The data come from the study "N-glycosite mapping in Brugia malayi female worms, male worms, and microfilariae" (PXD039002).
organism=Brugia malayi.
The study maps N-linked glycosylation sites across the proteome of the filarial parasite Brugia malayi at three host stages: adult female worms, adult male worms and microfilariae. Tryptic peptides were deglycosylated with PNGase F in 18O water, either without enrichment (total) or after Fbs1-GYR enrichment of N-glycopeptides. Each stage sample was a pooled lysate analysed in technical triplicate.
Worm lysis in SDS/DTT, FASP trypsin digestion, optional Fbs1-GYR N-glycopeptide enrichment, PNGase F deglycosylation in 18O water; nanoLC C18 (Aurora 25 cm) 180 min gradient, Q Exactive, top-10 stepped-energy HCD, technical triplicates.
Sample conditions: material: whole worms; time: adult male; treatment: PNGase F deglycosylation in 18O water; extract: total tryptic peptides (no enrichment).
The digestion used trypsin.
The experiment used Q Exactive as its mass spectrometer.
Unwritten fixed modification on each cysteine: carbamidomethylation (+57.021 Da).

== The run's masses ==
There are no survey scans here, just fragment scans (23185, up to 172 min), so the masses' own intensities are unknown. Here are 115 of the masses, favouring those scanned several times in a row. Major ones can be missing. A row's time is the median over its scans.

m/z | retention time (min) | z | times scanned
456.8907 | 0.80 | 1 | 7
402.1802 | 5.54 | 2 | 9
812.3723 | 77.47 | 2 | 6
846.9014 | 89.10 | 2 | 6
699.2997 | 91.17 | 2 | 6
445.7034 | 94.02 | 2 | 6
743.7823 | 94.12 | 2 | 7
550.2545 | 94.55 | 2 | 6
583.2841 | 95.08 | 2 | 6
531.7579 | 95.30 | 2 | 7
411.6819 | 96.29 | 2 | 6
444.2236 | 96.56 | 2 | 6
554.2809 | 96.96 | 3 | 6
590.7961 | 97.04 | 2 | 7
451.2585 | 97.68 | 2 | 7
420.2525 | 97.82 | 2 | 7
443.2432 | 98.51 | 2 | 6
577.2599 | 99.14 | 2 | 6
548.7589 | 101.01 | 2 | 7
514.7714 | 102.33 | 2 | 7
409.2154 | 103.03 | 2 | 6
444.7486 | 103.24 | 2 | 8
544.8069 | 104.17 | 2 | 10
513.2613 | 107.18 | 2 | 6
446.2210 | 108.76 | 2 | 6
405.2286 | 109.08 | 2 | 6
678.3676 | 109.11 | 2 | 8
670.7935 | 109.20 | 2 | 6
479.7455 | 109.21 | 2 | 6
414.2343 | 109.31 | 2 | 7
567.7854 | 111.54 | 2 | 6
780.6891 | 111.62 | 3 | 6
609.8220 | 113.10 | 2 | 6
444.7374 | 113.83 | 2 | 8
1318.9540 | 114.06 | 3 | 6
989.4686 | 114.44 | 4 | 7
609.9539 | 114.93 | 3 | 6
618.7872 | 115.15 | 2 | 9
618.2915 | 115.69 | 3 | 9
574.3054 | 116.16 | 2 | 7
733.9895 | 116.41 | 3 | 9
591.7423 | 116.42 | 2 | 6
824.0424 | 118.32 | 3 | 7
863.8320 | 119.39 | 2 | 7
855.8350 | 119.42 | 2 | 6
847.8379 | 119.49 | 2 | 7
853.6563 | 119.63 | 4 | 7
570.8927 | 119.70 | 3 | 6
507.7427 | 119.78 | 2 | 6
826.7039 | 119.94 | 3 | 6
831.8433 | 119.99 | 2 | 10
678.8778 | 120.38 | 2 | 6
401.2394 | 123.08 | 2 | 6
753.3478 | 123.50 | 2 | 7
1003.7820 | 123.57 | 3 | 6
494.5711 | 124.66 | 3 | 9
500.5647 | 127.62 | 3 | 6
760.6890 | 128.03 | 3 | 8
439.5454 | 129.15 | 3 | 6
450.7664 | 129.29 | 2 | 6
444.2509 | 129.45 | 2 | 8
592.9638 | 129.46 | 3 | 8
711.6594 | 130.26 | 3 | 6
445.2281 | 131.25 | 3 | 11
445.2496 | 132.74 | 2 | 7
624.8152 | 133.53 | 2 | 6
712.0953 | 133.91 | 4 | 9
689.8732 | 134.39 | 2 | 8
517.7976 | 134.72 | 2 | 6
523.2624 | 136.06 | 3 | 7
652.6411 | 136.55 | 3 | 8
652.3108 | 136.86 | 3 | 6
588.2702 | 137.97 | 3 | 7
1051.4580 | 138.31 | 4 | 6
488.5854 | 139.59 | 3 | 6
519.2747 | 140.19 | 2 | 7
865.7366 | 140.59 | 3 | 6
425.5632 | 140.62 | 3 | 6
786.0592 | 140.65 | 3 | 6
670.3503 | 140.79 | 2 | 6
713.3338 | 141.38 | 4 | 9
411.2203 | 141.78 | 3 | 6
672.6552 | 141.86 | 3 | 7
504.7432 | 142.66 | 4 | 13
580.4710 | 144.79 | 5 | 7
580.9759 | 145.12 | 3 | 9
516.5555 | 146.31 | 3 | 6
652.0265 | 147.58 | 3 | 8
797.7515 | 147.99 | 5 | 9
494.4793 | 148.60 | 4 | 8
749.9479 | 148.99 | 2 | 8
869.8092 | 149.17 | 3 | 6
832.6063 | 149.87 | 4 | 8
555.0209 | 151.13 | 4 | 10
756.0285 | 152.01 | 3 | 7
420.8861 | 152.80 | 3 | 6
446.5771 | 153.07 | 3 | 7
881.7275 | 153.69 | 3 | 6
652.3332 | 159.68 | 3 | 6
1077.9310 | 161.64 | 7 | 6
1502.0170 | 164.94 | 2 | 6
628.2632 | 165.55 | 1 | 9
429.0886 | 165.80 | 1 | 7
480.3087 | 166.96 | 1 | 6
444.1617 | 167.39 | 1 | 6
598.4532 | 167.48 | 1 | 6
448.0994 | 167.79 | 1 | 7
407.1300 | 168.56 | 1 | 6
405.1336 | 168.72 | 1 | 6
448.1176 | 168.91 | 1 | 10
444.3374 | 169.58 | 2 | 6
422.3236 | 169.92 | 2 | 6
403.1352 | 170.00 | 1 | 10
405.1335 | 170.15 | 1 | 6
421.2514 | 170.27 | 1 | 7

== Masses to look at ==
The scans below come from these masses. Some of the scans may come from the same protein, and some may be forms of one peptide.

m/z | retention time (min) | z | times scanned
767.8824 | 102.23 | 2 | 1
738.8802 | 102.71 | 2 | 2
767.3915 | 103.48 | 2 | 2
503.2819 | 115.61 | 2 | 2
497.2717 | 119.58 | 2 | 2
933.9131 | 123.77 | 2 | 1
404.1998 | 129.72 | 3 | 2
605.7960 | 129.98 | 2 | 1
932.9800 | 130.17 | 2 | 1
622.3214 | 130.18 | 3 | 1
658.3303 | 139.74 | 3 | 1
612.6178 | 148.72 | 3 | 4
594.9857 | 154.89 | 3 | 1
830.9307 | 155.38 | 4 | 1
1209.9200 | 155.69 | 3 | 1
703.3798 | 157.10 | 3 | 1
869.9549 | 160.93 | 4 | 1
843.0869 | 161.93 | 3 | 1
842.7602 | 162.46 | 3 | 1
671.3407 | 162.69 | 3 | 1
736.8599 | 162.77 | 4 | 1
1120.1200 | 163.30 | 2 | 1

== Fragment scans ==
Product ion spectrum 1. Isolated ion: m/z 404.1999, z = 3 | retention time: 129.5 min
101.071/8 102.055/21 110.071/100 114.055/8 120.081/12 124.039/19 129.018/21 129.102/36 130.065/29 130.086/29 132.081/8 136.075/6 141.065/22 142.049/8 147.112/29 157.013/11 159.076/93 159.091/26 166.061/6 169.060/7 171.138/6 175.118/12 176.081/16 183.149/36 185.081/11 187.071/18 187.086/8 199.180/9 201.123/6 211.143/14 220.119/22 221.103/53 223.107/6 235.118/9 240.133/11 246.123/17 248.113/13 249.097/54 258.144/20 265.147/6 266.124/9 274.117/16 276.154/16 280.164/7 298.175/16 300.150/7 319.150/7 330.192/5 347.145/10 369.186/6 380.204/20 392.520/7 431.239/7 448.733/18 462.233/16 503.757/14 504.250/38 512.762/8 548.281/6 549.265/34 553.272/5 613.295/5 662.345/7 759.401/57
Suggested sequence: DAQHPISWEK (firm, 99%)
Assignments:
101.071,imm. Q
102.055,imm. E
110.071,imm. H
129.102,y1-H2O
130.086,y1-NH3
147.112,y1
159.076,a2
159.091,imm. W
169.060,b2-H2O
183.149,int(PI-CO)
187.071,b2
201.123,int(IS)
211.143,int(PI)
223.107,y3-NH3++
235.118,int(HP)
246.123,int(SW-CO)
258.144,y2-H2O
266.124,int(QH)
274.117,int(SW)
276.154,y2
280.164,int(PIS-H2O)
298.175,int(PIS)
380.204,y6++
448.733,y7++
462.233,y3
503.757,y8-H2O++
504.250,y8-NH3++
512.762,y8++
548.281,y9++
549.265,y4
613.295,int(PISWE)
662.345,y5
759.401,y6

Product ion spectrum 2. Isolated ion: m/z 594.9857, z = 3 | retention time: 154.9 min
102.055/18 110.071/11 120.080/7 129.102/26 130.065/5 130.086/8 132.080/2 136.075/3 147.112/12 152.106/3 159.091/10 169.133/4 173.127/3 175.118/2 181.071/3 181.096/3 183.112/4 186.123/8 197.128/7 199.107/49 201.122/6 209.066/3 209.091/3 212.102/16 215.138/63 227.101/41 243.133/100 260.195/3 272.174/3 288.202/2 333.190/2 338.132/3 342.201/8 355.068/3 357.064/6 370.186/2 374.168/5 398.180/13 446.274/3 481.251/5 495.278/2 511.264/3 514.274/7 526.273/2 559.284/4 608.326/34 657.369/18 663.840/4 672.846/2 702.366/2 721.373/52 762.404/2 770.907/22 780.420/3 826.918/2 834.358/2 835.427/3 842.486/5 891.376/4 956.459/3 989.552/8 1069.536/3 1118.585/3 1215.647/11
Suggested sequence: LEVPEPEFGKPNWIK (firm, 99%)
Assignments:
102.055,imm. E
120.080,imm. F
129.102,y1-H2O
130.086,y1-NH3
147.112,y1
159.091,imm. W
169.133,int(VP-CO)
186.123,int(GK)
197.128,int(VP)
199.107,int(PE-CO)
209.091,int(PE-H2O)
212.102,int(PN)
215.138,a2
227.101,int(PE)
243.133,b2
260.195,y2
333.190,int(FGK)
342.201,b3
374.168,int(PEF)
398.180,int(PNW)
446.274,y3
481.251,y12+++
495.278,y8++
511.264,int(PNWI)
514.274,y13+++
526.273,int(KPNW)
559.284,int(PEFGK)
608.326,y10++
657.369,y5
663.840,y11-H2O++
672.846,y11++
721.373,y12++
770.907,y13++
826.918,y14-NH3++
835.427,y14++
842.486,y7
989.552,y8
1118.585,y9
1215.647,y10

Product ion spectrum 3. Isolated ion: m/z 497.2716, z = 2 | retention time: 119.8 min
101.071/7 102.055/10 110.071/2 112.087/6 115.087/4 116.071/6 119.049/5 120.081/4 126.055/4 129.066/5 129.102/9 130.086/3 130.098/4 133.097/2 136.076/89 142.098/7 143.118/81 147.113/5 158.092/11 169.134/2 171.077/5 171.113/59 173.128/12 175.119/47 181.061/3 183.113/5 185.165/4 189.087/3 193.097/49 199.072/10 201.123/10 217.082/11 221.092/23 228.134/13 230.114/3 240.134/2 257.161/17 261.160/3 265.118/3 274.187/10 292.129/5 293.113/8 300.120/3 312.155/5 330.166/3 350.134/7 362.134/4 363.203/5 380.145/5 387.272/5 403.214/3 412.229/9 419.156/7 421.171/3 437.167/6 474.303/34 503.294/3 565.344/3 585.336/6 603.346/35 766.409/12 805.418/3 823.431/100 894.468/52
Suggested sequence: VAGYESIVR (firm, 99%)
Assignments:
101.071,int(AG-CO)
102.055,imm. E
112.087,imm. R-NH3
129.066,int(AG)
136.076,imm. Y
143.118,a2
158.092,y1-NH3
171.113,b2
173.128,int(SI-CO)
175.119,y1
183.113,int(SI-H2O)
189.087,int(ES-CO)
193.097,int(GY-CO)
199.072,int(ES-H2O)
201.123,int(SI)
217.082,int(ES)
221.092,int(GY)
228.134,b3
257.161,y2-NH3
265.118,int(YE-CO)
274.187,y2
292.129,int(AGY)
293.113,int(YE)
312.155,int(ESI-H2O)
330.166,int(ESI)
350.134,int(GYE)
362.134,int(YES-H2O)
380.145,int(YES)
387.272,y3
403.214,y7-H2O++
421.171,int(AGYE)
437.167,int(GYES)
474.303,y4
585.336,y5-H2O
603.346,y5
766.409,y6
805.418,y7-H2O
823.431,y7
894.468,y8

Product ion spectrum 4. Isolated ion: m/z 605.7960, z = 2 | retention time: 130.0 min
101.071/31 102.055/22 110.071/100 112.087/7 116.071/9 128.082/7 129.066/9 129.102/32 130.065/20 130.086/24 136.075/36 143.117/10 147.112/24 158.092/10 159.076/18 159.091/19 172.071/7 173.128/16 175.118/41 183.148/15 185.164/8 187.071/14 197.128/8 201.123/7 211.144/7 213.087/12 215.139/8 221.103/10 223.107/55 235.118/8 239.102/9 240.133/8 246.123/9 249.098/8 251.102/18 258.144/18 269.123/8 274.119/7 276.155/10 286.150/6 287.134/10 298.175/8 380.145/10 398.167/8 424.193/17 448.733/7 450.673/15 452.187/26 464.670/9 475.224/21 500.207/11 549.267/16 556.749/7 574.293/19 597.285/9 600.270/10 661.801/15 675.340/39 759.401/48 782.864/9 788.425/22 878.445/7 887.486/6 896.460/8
The same neutral mass as scan 1, at another charge. The peaks in common include scan 1's b2, y1, y2, y4, y6 and y7++.
Suggested sequence: DAQHPISWEK (firm, 99%)
Assignments:
101.071,imm. Q
102.055,imm. E
110.071,imm. H
129.102,y1-H2O
130.086,y1-NH3
147.112,y1
159.076,a2
159.091,imm. W
187.071,b2
258.144,y2-H2O
276.155,y2
287.134,a3
298.175,int(PIS)
424.193,a4
448.733,y7++
452.187,b4
549.267,y4
597.285,precursor-NH3++
759.401,y6
878.445,y7-H2O
896.460,y7

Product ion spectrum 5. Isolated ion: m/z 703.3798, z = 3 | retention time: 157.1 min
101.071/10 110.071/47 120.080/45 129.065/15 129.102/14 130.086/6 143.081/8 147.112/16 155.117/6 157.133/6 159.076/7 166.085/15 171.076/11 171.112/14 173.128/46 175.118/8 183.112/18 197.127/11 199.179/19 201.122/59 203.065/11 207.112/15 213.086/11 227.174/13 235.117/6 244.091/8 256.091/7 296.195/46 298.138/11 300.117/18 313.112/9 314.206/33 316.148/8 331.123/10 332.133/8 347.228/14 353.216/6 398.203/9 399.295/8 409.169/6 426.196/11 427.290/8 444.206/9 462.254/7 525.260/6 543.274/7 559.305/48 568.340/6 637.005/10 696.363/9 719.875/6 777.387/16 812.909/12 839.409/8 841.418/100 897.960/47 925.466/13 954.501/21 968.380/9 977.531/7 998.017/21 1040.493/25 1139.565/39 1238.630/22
Suggested sequence: ISILGADSLVVDTQHPDSLK (firm, 99%)
Assignments:
101.071,imm. Q
110.071,imm. H
129.065,int(GA)
129.102,y1-H2O
130.086,y1-NH3
147.112,y1
171.112,int(LG)
173.128,a2
183.112,b2-H2O
199.179,int(IL-CO)
201.122,b2
203.065,int(DS)
213.086,int(PD)
227.174,int(IL)
235.117,int(HP)
244.091,int(GAD)
296.195,b3-H2O
298.138,int(DSL-H2O)
300.117,int(PDS)
314.206,b3
316.148,int(DSL)
331.123,int(GADS)
347.228,y3
399.295,a4
427.290,b4
444.206,int(VDTQ)
462.254,y4
559.305,y5
696.363,y6
719.875,y13++
777.387,y14++
812.909,y15++
841.418,y16++
897.960,y17++
925.466,y8
954.501,y18++
998.017,y19++
1040.493,y9
1139.565,y10
1238.630,y11

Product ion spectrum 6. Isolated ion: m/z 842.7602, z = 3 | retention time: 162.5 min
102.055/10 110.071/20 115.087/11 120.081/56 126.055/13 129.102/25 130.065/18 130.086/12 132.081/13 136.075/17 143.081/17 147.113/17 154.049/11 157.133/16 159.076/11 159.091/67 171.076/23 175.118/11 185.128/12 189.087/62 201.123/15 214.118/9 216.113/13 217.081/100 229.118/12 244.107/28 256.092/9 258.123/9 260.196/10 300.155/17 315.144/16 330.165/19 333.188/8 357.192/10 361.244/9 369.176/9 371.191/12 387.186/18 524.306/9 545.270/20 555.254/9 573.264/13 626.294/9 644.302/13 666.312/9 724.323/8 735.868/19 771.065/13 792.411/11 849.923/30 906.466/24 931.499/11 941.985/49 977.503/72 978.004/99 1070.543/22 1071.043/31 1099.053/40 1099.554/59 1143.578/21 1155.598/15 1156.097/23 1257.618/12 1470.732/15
Suggested sequence: SELGWAALDIGGVNPDHNGVYTLK (firm, 99%)
Assignments:
102.055,imm. E
110.071,imm. H
115.087,int(AA-CO)
129.102,y1-H2O
130.086,y1-NH3
136.075,imm. Y
143.081,int(AA)
147.113,y1
157.133,int(AL-CO)
159.091,imm. W
185.128,int(AL)
189.087,a2
201.123,int(LD-CO)
214.118,int(VN)
216.113,int(GW-CO)
217.081,b2
229.118,int(LD)
244.107,int(GW)
258.123,int(WA)
260.196,y2
300.155,int(ELG)
315.144,int(GWA)
330.165,b3
357.192,int(LGW)
361.244,y3
369.176,b4-H2O
371.191,int(AALD)
387.186,b4
524.306,y4
545.270,a5
555.254,b5-H2O
573.264,b5
626.294,b6-H2O
644.302,b6
735.868,y14++
792.411,y15++
849.923,y16++
906.466,y17++
931.499,y8
941.985,y18++
977.503,y19++
978.004,y19++ iso1
1070.543,y20++
1071.043,y20++ iso1
1099.053,y21++
1099.554,y21++ iso1
1143.578,y10
1155.598,y22++
1156.097,y22++ iso1
1257.618,y11
1470.732,y14

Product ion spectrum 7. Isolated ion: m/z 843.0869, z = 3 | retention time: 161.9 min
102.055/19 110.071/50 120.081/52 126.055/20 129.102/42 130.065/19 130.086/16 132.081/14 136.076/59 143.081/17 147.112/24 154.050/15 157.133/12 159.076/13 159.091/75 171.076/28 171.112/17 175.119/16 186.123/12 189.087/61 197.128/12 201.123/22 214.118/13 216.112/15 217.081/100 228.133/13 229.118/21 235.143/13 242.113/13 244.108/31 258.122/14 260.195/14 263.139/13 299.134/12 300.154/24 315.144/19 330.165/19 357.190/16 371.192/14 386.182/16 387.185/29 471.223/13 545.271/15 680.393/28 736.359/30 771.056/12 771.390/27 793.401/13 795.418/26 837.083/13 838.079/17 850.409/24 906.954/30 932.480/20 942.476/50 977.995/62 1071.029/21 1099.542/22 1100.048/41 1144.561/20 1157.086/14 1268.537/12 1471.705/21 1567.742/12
Relative to scan 6, this peptide measures about 0.98 Da heavier. Recurring here: that scan's b2, b3, b4, y1 and y2. Shifted by that mass, divided by the ion's charge: scan 6's y8 to 932.480, y10 to 1144.561, y14 to 1471.705, y14++ to 736.359, y16++ to 850.409.
Suggested sequence: SELGWAALDIGGVNPDHN[Deamidated]GVYTLK (firm, 98%)
Assignments:
102.055,imm. E
110.071,imm. H
129.102,y1-H2O
130.086,y1-NH3
136.076,imm. Y
143.081,int(AA)
147.112,y1
159.091,imm. W
171.112,int(LG)
186.123,int(VN-CO)
189.087,a2
201.123,int(LD-CO)
214.118,int(VN)
216.112,int(GW-CO)
217.081,b2
228.133,int(IGG)
229.118,int(LD)
235.143,int(VY-CO)
244.108,int(GW)
258.122,int(WA)
260.195,y2
263.139,int(VY)
300.154,int(ELG)
315.144,int(GWA)
330.165,b3
357.190,int(LGW)
371.192,int(AALD)
386.182,int(GWAA)
387.185,b4
680.393,y6
736.359,y14++
771.056,y22+++
771.390,y22+++ iso1
795.418,y7
837.083,precursor-H2O+++
850.409,y16++
906.954,y17++
932.480,y8
942.476,y18++
977.995,y19++
1071.029,y20++
1099.542,y21++
1100.048,y21++ iso1
1144.561,y10
1471.705,y14

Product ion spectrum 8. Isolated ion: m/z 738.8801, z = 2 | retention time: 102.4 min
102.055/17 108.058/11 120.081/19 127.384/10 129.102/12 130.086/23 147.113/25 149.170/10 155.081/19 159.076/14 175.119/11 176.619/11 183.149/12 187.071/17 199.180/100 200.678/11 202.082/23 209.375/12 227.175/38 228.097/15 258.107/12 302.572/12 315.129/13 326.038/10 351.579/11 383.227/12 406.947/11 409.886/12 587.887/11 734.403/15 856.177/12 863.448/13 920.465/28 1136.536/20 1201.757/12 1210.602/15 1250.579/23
Suggested sequence: IINSEGEAASSASIK (good, 90%)
Assignments:
102.055,imm. E
129.102,y1-H2O
130.086,y1-NH3
147.113,y1
159.076,int(AS)
187.071,int(EG)
199.180,a2
202.082,int(NS)
227.175,b2
258.107,int(GEA)
734.403,y8
863.448,y9
920.465,y10
1136.536,y12
1250.579,y13

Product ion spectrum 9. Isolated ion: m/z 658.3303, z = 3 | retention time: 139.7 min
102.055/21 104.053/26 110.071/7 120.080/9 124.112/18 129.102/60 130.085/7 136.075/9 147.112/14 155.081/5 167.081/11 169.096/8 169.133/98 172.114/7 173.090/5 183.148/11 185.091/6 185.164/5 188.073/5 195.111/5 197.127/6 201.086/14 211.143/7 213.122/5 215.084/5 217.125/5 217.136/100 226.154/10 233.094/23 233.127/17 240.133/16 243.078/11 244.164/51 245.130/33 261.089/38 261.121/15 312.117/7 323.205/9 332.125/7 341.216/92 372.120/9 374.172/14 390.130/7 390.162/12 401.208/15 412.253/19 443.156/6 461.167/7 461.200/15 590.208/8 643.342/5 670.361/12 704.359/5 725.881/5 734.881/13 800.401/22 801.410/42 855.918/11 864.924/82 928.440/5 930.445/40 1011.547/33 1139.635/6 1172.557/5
Suggested sequence: IMEMEAEKPIPYEAPPK (firm, 99%)
Assignments:
102.055,imm. E
104.053,imm. M
129.102,y1-H2O
130.085,y1-NH3
136.075,imm. Y
147.112,y1
169.096,int(AP)
173.090,int(EA-CO)
183.148,int(PI-CO)
195.111,int(PP)
201.086,int(EA)
211.143,int(PI)
217.136,a2
226.154,y2-H2O
233.094,int(ME-CO)
233.127,int(PY-CO)
243.078,int(ME-H2O)
244.164,y2
245.130,b2
261.089,int(ME)
261.121,int(PY)
323.205,y3-H2O
332.125,int(MEA)
341.216,y3
372.120,int(EME-H2O)
374.172,b3
390.130,int(EME)
390.162,int(PYE)
401.208,y7++
412.253,y4
461.167,int(EMEA)
461.200,int(PYEA)
670.361,y12++
704.359,y6
725.881,y13-H2O++
734.881,y13++
800.401,y14++
801.410,y7
855.918,y15-H2O++
864.924,y15++
930.445,y16++
1011.547,y9
1139.635,y10
1172.557,b10

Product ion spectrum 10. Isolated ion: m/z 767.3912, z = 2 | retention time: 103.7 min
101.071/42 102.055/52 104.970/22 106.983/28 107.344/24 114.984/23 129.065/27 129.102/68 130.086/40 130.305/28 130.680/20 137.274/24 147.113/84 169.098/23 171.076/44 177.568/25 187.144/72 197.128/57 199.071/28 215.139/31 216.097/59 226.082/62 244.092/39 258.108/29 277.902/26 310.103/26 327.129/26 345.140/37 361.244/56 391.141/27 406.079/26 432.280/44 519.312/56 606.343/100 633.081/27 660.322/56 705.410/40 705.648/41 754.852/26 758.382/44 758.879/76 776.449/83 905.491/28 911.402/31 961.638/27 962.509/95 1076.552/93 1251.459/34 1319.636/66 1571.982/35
Suggested sequence: LTNENGEAVSSATLK (firm, 99%)
Assignments:
102.055,imm. E
129.102,y1-H2O
130.086,y1-NH3
147.113,y1
187.144,a2
197.128,b2-H2O
215.139,b2
216.097,int(TN)
226.082,int(NE-H2O)
244.092,int(NE)
258.108,int(GEA)
327.129,int(TNE-H2O)
345.140,int(TNE)
361.244,y3
432.280,y4
519.312,y5
606.343,y6
660.322,y13++
705.410,y7
758.382,precursor-H2O++
758.879,precursor-NH3++
776.449,y8
905.491,y9
911.402,b9-NH3
962.509,y10
1076.552,y11
1319.636,y13

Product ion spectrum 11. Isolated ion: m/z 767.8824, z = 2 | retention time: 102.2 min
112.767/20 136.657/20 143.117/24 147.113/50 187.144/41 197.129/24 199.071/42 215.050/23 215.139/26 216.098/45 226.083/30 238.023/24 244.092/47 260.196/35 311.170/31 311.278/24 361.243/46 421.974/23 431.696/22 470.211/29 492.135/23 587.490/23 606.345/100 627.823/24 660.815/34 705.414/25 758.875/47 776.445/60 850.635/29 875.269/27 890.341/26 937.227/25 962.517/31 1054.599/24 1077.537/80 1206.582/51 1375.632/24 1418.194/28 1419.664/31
Relative to scan 10, the neutral mass is about 0.98 Da heavier. Shared peaks include that scan's b2, y1, y3, y6, y7, y8 and y10. Moved by the same mass, divided by the ion's charge: scan 10's y11 to 1077.537, y13++ to 660.815.
Suggested sequence: LTNEN[Deamidated]GEAVSSATLK (firm, 99%)
Assignments:
147.113,y1
187.144,a2
197.129,b2-H2O
215.139,b2
216.098,int(TN)
226.083,int(NE-H2O)
244.092,int(NE)
260.196,y2
311.170,b3-H2O
361.243,y3
606.345,y6
660.815,y13++
705.414,y7
758.875,precursor-H2O++
776.445,y8
962.517,y10
1077.537,y11
1206.582,y12

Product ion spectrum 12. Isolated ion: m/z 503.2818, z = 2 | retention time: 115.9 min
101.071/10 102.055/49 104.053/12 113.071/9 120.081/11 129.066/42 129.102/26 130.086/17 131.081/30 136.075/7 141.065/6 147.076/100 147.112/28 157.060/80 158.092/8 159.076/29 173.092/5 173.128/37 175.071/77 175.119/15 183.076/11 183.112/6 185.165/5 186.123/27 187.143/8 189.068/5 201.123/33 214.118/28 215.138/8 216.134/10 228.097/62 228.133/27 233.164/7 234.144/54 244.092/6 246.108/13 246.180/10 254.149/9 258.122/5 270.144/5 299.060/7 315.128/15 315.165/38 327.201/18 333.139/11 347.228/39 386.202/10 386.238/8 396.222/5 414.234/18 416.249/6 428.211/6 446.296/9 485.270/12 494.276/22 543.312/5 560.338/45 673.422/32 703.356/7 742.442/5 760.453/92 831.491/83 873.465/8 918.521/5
Suggested sequence: SSASINVLSK (firm, 99%)
Assignments:
129.102,y1-H2O
130.086,y1-NH3
131.081,int(SA-CO)
141.065,int(SA-H2O)
147.076,a2
147.112,y1
157.060,b2-H2O
159.076,int(SA)
173.128,int(SI-CO)
175.071,b2
183.112,int(SI-H2O)
186.123,int(NV-CO)
201.123,int(SI)
214.118,int(NV)
216.134,y2-H2O
228.097,b3-H2O
228.133,int(IN)
234.144,y2
246.108,b3
315.128,b4-H2O
315.165,int(SIN)
327.201,int(INV)
333.139,b4
347.228,y3
386.202,int(ASIN)
414.234,int(SINV)
416.249,y8++
428.211,b5-H2O
446.296,y4
494.276,precursor-H2O++
543.312,y5-NH3
560.338,y5
673.422,y6
742.442,y7-H2O
760.453,y7
831.491,y8
918.521,y9

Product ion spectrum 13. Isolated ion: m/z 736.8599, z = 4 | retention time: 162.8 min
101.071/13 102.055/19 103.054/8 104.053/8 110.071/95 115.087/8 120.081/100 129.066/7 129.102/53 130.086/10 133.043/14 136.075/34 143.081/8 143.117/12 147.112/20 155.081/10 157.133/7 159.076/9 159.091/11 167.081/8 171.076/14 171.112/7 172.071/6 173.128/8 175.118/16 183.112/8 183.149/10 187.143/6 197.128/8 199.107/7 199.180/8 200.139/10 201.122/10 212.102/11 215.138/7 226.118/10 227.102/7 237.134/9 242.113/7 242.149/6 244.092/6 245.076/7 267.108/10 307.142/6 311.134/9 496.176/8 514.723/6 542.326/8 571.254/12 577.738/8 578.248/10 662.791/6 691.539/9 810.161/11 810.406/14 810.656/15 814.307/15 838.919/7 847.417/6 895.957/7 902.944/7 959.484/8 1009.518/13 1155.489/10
Suggested sequence: HENDFGNITLTVVHVLPEDSGVYTCK (good, 90%)
Assignments:
102.055,imm. E
110.071,imm. H
120.081,imm. F
129.102,y1-H2O
130.086,y1-NH3
133.043,imm. C(cam)
136.075,imm. Y
147.112,y1
172.071,int(GN)
173.128,int(TV-CO)
183.112,int(TV-H2O)
187.143,int(IT-CO)
197.128,int(IT-H2O)
199.107,int(PE-CO)
201.122,int(TV)
215.138,int(IT)
227.102,int(PE)
237.134,int(VH)
244.092,int(EN)
245.076,int(ED)
267.108,b2
307.142,y2
496.176,b4
514.723,b9++
571.254,y4
578.248,y10++
814.307,b7
838.919,b15++
1009.518,y18++
1155.489,y10

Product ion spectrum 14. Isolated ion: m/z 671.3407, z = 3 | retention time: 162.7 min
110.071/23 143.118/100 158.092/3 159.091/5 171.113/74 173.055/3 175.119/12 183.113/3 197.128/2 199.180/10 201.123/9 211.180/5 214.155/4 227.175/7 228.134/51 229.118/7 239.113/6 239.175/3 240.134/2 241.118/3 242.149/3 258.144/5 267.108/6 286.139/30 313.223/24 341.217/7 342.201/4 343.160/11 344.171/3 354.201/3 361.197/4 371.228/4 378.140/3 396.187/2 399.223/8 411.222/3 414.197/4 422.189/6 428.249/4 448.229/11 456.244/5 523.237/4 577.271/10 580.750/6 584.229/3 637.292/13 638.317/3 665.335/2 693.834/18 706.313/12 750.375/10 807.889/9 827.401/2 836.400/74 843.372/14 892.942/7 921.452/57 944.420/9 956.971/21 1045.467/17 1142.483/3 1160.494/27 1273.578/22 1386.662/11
Suggested sequence: VAGIGDILLDTTHEESWR (firm, 99%)
Assignments:
110.071,imm. H
143.118,a2
158.092,y1-NH3
159.091,imm. W
171.113,b2
173.055,int(GD)
175.119,y1
199.180,int(IL-CO)
201.123,int(DI-CO)
227.175,int(IL)
228.134,b3
229.118,int(DI)
239.113,int(TH)
242.149,int(AGI)
267.108,int(HE)
286.139,int(IGD)
313.223,a4
341.217,b4
342.201,int(DIL)
343.160,int(GIGD)
344.171,y2-NH3
361.197,y2
399.223,int(IGDI)
422.189,y6++
448.229,y3
523.237,y8++
577.271,y4
580.750,y9++
637.292,y10++
638.317,y17+++
665.335,precursor-H2O+++
693.834,y11++
706.313,y5
750.375,y12++
807.889,y13++
827.401,y14-H2O++
836.400,y14++
843.372,y6
892.942,y15++
921.452,y16++
944.420,y7
956.971,y17++
1045.467,y8
1142.483,y9-H2O
1160.494,y9
1273.578,y10
1386.662,y11

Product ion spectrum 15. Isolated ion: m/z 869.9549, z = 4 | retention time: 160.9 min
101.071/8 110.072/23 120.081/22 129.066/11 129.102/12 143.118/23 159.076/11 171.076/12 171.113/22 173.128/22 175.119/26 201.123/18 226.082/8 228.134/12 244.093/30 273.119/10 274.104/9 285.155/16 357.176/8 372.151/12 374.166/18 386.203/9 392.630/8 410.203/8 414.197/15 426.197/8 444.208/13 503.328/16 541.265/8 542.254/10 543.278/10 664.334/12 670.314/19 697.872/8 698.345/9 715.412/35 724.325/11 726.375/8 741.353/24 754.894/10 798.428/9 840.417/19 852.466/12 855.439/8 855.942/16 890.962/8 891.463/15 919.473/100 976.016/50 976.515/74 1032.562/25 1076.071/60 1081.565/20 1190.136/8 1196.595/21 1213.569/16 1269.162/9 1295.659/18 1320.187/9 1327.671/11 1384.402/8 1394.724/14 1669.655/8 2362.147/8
Suggested sequence: AVNEQGAAVTSANISILGADSLVVDTQHPDSLKR (firm, 99%)
Assignments:
101.071,imm. Q
110.072,imm. H
129.066,int(GA)
143.118,a2
159.076,int(SA)
171.113,b2
173.128,int(VT-CO)
175.119,y1
201.123,int(VT)
226.082,int(NE-H2O)
228.134,int(NI)
244.093,int(NE)
273.119,int(SAN)
274.104,int(ADS)
285.155,b3
357.176,int(LGAD)
372.151,int(NEQ)
374.166,int(TSAN)
386.203,a4
414.197,b4
444.208,int(VDTQ)
503.328,y4
542.254,b5
670.314,b7
697.872,y12++
715.412,y6
724.325,b8-NH3
741.353,b8
840.417,b9
852.466,y7
855.439,y15++
855.942,y15++ iso1
890.962,y16++
891.463,y16++ iso1
919.473,y17++
976.016,y18++
976.515,y18++ iso1
1032.562,y19++
1076.071,y20++
1081.565,y9
1196.595,y10
1213.569,b13
1295.659,y11
1394.724,y12

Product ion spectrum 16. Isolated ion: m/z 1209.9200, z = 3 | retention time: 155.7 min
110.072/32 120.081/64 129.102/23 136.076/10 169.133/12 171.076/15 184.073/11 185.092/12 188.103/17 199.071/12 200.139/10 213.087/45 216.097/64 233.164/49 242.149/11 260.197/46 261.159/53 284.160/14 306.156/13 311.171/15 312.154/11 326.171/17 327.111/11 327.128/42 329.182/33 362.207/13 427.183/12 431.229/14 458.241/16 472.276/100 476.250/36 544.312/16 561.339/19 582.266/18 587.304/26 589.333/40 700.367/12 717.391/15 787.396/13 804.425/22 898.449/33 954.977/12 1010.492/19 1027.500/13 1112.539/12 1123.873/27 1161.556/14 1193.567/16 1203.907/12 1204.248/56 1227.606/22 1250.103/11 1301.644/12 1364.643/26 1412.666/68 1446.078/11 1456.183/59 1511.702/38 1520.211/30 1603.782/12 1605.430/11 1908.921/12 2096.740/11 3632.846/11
Suggested sequence: FLTNIQSPGGDLYEGQPAHFEVTVEPVDDPDLK (good, 90%)
Assignments:
110.072,imm. H
120.081,imm. F
129.102,y1-H2O
136.076,imm. Y
185.092,int(SP)
188.103,int(TN-CO)
213.087,int(DP)
216.097,int(TN)
233.164,a2
242.149,int(IQ)
260.197,y2
261.159,b2
306.156,int(PAH)
311.171,int(LTN-H2O)
312.154,int(PVD)
326.171,int(VEP)
327.128,int(PGGD)
329.182,int(LTN)
362.207,b3
427.183,int(PVDD)
458.241,b4-H2O
472.276,y4
476.250,b4
561.339,a5
582.266,int(PAHFE)
587.304,y5
589.333,b5
700.367,b6-NH3
717.391,b6
787.396,b7-NH3
804.425,b7
898.449,y8
1027.500,y9
1112.539,b11-H2O
1203.907,precursor-H2O+++
1204.248,precursor-NH3+++
1227.606,y11
1412.666,y26++
1456.183,y27++
1511.702,y28-NH3++
1520.211,y28++

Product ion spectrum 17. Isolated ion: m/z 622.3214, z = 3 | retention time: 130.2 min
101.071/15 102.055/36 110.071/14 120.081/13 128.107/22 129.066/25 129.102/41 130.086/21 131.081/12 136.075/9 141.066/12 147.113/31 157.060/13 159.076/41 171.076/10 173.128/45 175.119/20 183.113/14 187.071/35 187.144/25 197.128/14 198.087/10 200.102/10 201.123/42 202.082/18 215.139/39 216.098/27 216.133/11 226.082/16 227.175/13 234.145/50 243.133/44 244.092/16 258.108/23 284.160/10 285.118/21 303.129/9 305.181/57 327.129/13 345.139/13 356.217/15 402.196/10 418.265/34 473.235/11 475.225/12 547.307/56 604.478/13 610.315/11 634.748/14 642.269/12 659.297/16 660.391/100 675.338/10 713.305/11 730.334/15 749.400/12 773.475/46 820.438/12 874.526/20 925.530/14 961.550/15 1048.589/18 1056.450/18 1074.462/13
Suggested sequence: VTNSAGEASSSTILEIASK (firm, 99%)
Assignments:
101.071,int(AG-CO)
102.055,imm. E
129.066,int(AG)
129.102,y1-H2O
130.086,y1-NH3
131.081,int(SA-CO)
141.066,int(SA-H2O)
147.113,y1
159.076,int(SA)
173.128,a2
183.113,b2-H2O
187.071,int(GE)
187.144,int(TI-CO)
197.128,int(TI-H2O)
198.087,int(TN-H2O)
201.123,b2
202.082,int(NS)
215.139,int(TI)
216.098,int(TN)
216.133,y2-H2O
227.175,int(IL)
234.145,y2
243.133,int(LE)
258.108,int(AGE)
285.118,int(TNS-H2O)
303.129,int(TNS)
305.181,y3
345.139,int(SAGE)
356.217,int(ILE)
402.196,b4
418.265,y4
473.235,b5
547.307,y5
642.269,b7-NH3
659.297,b7
660.391,y6
713.305,b8-NH3
730.334,b8
773.475,y7
874.526,y8
961.550,y9
1048.589,y10
1074.462,b12-H2O

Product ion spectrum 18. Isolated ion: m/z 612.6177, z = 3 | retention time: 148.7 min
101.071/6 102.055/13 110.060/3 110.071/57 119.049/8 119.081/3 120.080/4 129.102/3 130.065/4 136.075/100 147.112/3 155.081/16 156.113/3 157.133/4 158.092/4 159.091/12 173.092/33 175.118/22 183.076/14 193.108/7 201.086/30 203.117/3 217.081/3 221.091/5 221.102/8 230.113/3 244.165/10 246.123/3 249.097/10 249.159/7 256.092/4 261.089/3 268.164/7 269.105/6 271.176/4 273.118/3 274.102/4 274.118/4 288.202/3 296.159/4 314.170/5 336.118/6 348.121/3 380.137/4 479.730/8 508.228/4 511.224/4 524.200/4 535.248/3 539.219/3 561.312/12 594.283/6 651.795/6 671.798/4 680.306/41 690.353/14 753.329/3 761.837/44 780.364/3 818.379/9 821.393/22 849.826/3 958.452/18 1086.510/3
Suggested sequence: EAIYGDTQHMESWIR (firm, 99%)
Assignments:
101.071,imm. Q
102.055,a1
110.071,imm. H
136.075,imm. Y
158.092,y1-NH3
159.091,imm. W
173.092,a2
175.118,y1
183.076,b2-H2O
201.086,b2
217.081,int(DT)
221.091,int(YG)
230.113,int(TQ)
246.123,int(SW-CO)
256.092,int(GDT-H2O)
261.089,int(ME)
269.105,int(HM)
271.176,y2-NH3
274.102,int(GDT)
274.118,int(SW)
288.202,y2
296.159,b3-H2O
314.170,b3
336.118,int(YGD)
348.121,int(MES)
479.730,y7++
508.228,b9++
535.248,y8-NH3++
561.312,y4
594.283,y9++
651.795,y10++
671.798,y11-NH3++
680.306,y11++
690.353,y5
753.329,y12-NH3++
761.837,y12++
818.379,y13++
821.393,y6
958.452,y7
1086.510,y8

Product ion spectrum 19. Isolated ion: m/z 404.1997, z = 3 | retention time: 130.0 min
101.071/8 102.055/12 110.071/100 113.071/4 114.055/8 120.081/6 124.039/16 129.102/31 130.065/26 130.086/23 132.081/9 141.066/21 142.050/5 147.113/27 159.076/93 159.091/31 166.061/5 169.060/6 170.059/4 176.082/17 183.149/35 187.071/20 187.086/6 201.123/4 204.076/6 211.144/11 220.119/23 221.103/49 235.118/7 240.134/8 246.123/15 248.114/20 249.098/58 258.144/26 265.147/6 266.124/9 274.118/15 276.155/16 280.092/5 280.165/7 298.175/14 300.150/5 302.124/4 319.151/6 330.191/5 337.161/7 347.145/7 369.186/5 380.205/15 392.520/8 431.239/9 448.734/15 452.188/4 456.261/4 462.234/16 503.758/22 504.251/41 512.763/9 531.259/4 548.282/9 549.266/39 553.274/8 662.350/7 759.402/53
The same neutral mass as scan 4, at another charge and at about the same time. The peaks in common include that scan's b2, b4, y1, y2, y4, y6 and y7++.
Suggested sequence: DAQHPISWEK (firm, 99%)
Assignments:
101.071,imm. Q
102.055,imm. E
110.071,imm. H
129.102,y1-H2O
130.086,y1-NH3
147.113,y1
159.076,a2
159.091,imm. W
169.060,b2-H2O
183.149,int(PI-CO)
187.071,b2
201.123,int(IS)
211.144,int(PI)
235.118,int(HP)
246.123,int(SW-CO)
258.144,y2-H2O
266.124,int(QH)
274.118,int(SW)
276.155,y2
280.165,int(PIS-H2O)
298.175,int(PIS)
337.161,int(AQH)
380.205,y6++
448.734,y7++
452.188,b4
462.234,y3
503.758,y8-H2O++
504.251,y8-NH3++
512.763,y8++
531.259,y4-H2O
548.282,y9++
549.266,y4
662.350,y5
759.402,y6

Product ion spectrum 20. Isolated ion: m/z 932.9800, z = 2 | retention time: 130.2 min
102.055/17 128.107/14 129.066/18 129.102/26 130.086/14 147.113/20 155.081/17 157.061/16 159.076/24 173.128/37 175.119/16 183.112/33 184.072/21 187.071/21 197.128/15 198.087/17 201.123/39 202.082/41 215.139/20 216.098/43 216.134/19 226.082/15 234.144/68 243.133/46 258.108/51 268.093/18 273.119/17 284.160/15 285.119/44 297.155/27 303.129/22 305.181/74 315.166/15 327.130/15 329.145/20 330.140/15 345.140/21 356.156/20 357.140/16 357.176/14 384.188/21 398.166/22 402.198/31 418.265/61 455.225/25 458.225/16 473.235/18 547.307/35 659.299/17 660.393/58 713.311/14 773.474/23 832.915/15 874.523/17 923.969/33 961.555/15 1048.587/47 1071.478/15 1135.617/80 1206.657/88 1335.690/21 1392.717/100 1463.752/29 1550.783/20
The same neutral mass as scan 17, at another charge and at about the same time. Recurring here: scan 17's y3, y4, y5, y6, y7, y8, y9 and y10.
Suggested sequence: VTNSAGEASSSTILEIASK (firm, 99%)
Assignments:
102.055,imm. E
129.066,int(AG)
129.102,y1-H2O
130.086,y1-NH3
147.113,y1
159.076,int(SA)
173.128,a2
183.112,b2-H2O
184.072,int(NS-H2O)
187.071,int(GE)
197.128,int(TI-H2O)
198.087,int(TN-H2O)
201.123,b2
202.082,int(NS)
215.139,int(TI)
216.098,int(TN)
216.134,y2-H2O
234.144,y2
243.133,int(LE)
258.108,int(AGE)
273.119,int(NSA)
285.119,int(TNS-H2O)
297.155,b3-H2O
303.129,int(TNS)
305.181,y3
315.166,b3
329.145,int(AGEA)
330.140,int(NSAG)
345.140,int(SAGE)
384.188,b4-H2O
402.198,b4
418.265,y4
455.225,b5-H2O
473.235,b5
547.307,y5
659.299,b7
660.393,y6
713.311,b8-NH3
773.474,y7
832.915,y17++
874.523,y8
923.969,precursor-H2O++
961.555,y9
1048.587,y10
1135.617,y11
1206.657,y12
1335.690,y13
1392.717,y14
1463.752,y15
1550.783,y16

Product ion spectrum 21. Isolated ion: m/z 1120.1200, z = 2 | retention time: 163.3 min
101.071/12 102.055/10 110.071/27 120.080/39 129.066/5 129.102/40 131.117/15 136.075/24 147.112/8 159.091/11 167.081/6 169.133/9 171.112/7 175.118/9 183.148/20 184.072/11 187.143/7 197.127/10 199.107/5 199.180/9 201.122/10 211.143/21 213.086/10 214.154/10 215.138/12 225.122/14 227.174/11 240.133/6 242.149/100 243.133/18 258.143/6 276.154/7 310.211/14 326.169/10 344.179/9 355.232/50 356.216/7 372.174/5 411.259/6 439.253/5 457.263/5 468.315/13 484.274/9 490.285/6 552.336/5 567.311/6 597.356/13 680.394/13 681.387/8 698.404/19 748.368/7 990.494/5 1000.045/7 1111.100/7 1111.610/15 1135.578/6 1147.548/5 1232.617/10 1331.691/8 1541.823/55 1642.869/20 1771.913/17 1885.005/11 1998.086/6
Suggested sequence: IQILETPIVIEEIEETIEK (firm, 99%)
Assignments:
101.071,imm. Q
102.055,imm. E
129.102,y1-H2O
147.112,y1
171.112,int(TP-CO)
183.148,int(PI-CO)
187.143,int(TI-CO)
197.127,int(TI-H2O)
199.107,int(TP)
199.180,int(IL-CO)
211.143,int(PI)
214.154,a2
215.138,int(TI)
225.122,b2-NH3
227.174,int(IL)
242.149,b2
243.133,int(LE)
258.143,y2-H2O
276.154,y2
310.211,int(PIV)
326.169,int(LET-H2O)
344.179,int(LET)
355.232,b3
356.216,int(ILE)
372.174,int(IEE)
411.259,int(TPIV)
457.263,int(ILET)
468.315,b4
484.274,int(QILE)
490.285,y4
552.336,int(PIVIE)
597.356,b5
680.394,b6-H2O
698.404,b6
748.368,y6
990.494,y8
1111.100,precursor-H2O++
1111.610,precursor-NH3++
1232.617,y10
1331.691,y11
1541.823,y13
1642.869,y14
1771.913,y15
1885.005,y16
1998.086,y17

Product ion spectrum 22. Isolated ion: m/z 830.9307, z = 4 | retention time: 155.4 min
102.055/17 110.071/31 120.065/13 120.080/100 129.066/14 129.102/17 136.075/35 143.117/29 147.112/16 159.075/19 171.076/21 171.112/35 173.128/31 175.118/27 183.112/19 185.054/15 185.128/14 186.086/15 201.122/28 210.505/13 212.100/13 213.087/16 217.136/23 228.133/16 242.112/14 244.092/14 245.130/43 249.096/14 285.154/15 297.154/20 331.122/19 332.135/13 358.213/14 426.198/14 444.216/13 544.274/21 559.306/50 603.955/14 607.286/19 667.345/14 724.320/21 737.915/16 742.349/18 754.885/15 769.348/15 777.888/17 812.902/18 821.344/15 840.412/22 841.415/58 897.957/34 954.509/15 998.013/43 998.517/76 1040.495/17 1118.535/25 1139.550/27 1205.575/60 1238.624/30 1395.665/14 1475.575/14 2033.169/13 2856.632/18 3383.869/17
Compared with scan 15, this peptide measures about 156.10 Da lighter. Recurring here: that scan's b2, b3 and b9. Shifted by that mass, divided by the ion's charge: scan 15's y6 to 559.306 (y5 here), y10 to 1040.495 (y9 here), y11 to 1139.550 (y10 here), y12 to 1238.624 (y11 here), y16++ to 812.902 (y15++ here).
Suggested sequence: AVNEQGAAVTSANISILGADSLVVDTQHPDSLK (good, 90%)
Assignments:
102.055,imm. E
110.071,imm. H
129.102,y1-H2O
143.117,a2
147.112,y1
171.112,b2
244.092,int(GAD)
285.154,b3
331.122,int(GADS)
559.306,y5
667.345,y12-H2O++
724.320,b8-NH3
812.902,y15++
840.412,b9
841.415,y16++
897.957,y17++
954.509,y18++
998.013,y19++
998.517,y19++ iso1
1040.495,y9
1139.550,y10
1238.624,y11
1395.665,b15-H2O

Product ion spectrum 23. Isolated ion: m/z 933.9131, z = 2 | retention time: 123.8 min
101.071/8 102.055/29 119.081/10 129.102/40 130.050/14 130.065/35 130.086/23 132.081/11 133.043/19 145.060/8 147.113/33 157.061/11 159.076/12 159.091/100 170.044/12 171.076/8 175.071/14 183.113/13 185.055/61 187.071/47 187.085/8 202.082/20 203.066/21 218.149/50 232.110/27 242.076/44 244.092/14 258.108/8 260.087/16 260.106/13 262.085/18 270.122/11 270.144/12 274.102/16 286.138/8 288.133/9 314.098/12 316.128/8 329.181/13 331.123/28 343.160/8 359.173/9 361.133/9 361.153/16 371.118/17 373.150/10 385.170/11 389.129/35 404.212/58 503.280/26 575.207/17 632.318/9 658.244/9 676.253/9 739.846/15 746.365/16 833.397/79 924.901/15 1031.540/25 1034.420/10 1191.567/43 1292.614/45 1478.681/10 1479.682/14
Suggested sequence: DSGEWTCVVSNEVGEAK (firm, 99%)
Assignments:
102.055,imm. E
129.102,y1-H2O
130.086,y1-NH3
133.043,imm. C(cam)
145.060,int(SG)
147.113,y1
159.076,int(GE-CO)
159.091,imm. W
175.071,a2
185.055,b2-H2O
187.071,int(GE)
202.082,int(SN)
203.066,b2
218.149,y2
232.110,int(CV-CO)
242.076,b3-H2O
244.092,int(NE)
258.108,int(GEA)
260.087,b3
260.106,int(CV)
262.085,int(TC)
270.122,int(WT-H2O)
274.102,int(SGE)
286.138,int(EVG)
288.133,int(WT)
316.128,int(EW)
329.181,y3-H2O
331.123,int(SNE)
343.160,int(NEV)
359.173,int(CVV)
361.133,a4
361.153,int(TCV)
371.118,b4-H2O
373.150,int(GEW)
389.129,b4
404.212,y4
503.280,y5
575.207,b5
632.318,y6
658.244,b6-H2O
676.253,b6
739.846,y13++
746.365,y7
833.397,y8
924.901,precursor-H2O++
1031.540,y10
1034.420,b9
1191.567,y11
1292.614,y12
1478.681,y13
1479.682,y13 iso1

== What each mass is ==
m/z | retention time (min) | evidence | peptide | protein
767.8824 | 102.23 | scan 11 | LTNEN[Deamidated]GEAVSSATLK | Bma-ketn-1
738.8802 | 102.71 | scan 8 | IINSEGEAASSASIK | Bma-ketn-1
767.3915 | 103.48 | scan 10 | LTNENGEAVSSATLK | Bma-ketn-1
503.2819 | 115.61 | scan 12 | SSASINVLSK | Bma-ketn-1
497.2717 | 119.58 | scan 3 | VAGYESIVR | Bma-ketn-1
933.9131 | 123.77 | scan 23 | DSGEWTCVVSNEVGEAK | Bma-ketn-1
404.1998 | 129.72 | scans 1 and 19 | DAQHPISWEK | Bma-ketn-1
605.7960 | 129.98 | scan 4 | DAQHPISWEK | Bma-ketn-1
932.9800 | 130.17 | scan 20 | VTNSAGEASSSTILEIASK | Bma-ketn-1
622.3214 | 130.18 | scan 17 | VTNSAGEASSSTILEIASK | Bma-ketn-1
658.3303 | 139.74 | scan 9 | IMEMEAEKPIPYEAPPK | Bma-ketn-1
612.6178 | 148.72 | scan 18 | EAIYGDTQHMESWIR | Bma-ketn-1
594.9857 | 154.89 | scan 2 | LEVPEPEFGKPNWIK | Bma-ketn-1
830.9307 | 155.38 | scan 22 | AVNEQGAAVTSANISILGADSLVVDTQHPDSLK | Bma-ketn-1
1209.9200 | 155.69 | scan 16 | FLTNIQSPGGDLYEGQPAHFEVTVEPVDDPDLK | Bma-ketn-1
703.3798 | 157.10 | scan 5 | ISILGADSLVVDTQHPDSLK | Bma-ketn-1
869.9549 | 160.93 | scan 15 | AVNEQGAAVTSANISILGADSLVVDTQHPDSLKR | Bma-ketn-1
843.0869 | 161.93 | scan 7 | SELGWAALDIGGVNPDHN[Deamidated]GVYTLK | Bma-ketn-1
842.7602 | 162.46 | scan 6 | SELGWAALDIGGVNPDHNGVYTLK | Bma-ketn-1
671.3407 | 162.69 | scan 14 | VAGIGDILLDTTHEESWR | Bma-ketn-1
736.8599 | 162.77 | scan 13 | HENDFGNITLTVVHVLPEDSGVYTCK | Bma-ketn-1
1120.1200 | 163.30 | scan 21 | IQILETPIVIEEIEETIEK | Bma-ketn-1

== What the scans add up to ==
- Scans 1, 2, 3, 4, 5, 6, 7, 8, 9, 10, 11, 12, 13, 14, 15, 16, 17, 18, 19, 20, 21, 22 and 23: 18 peptides of Prion-like-, putative (Bma-ketn-1, A0A4E9FQM8). These scans cover residues 2672-2705, 2718-2732, 2779-2804, 2820-2857, 2913-2969, 3068-3082, 3087-3101, 3125-3157, 3193-3219, 3235-3251 and 3333-3351 of its 4897 residues.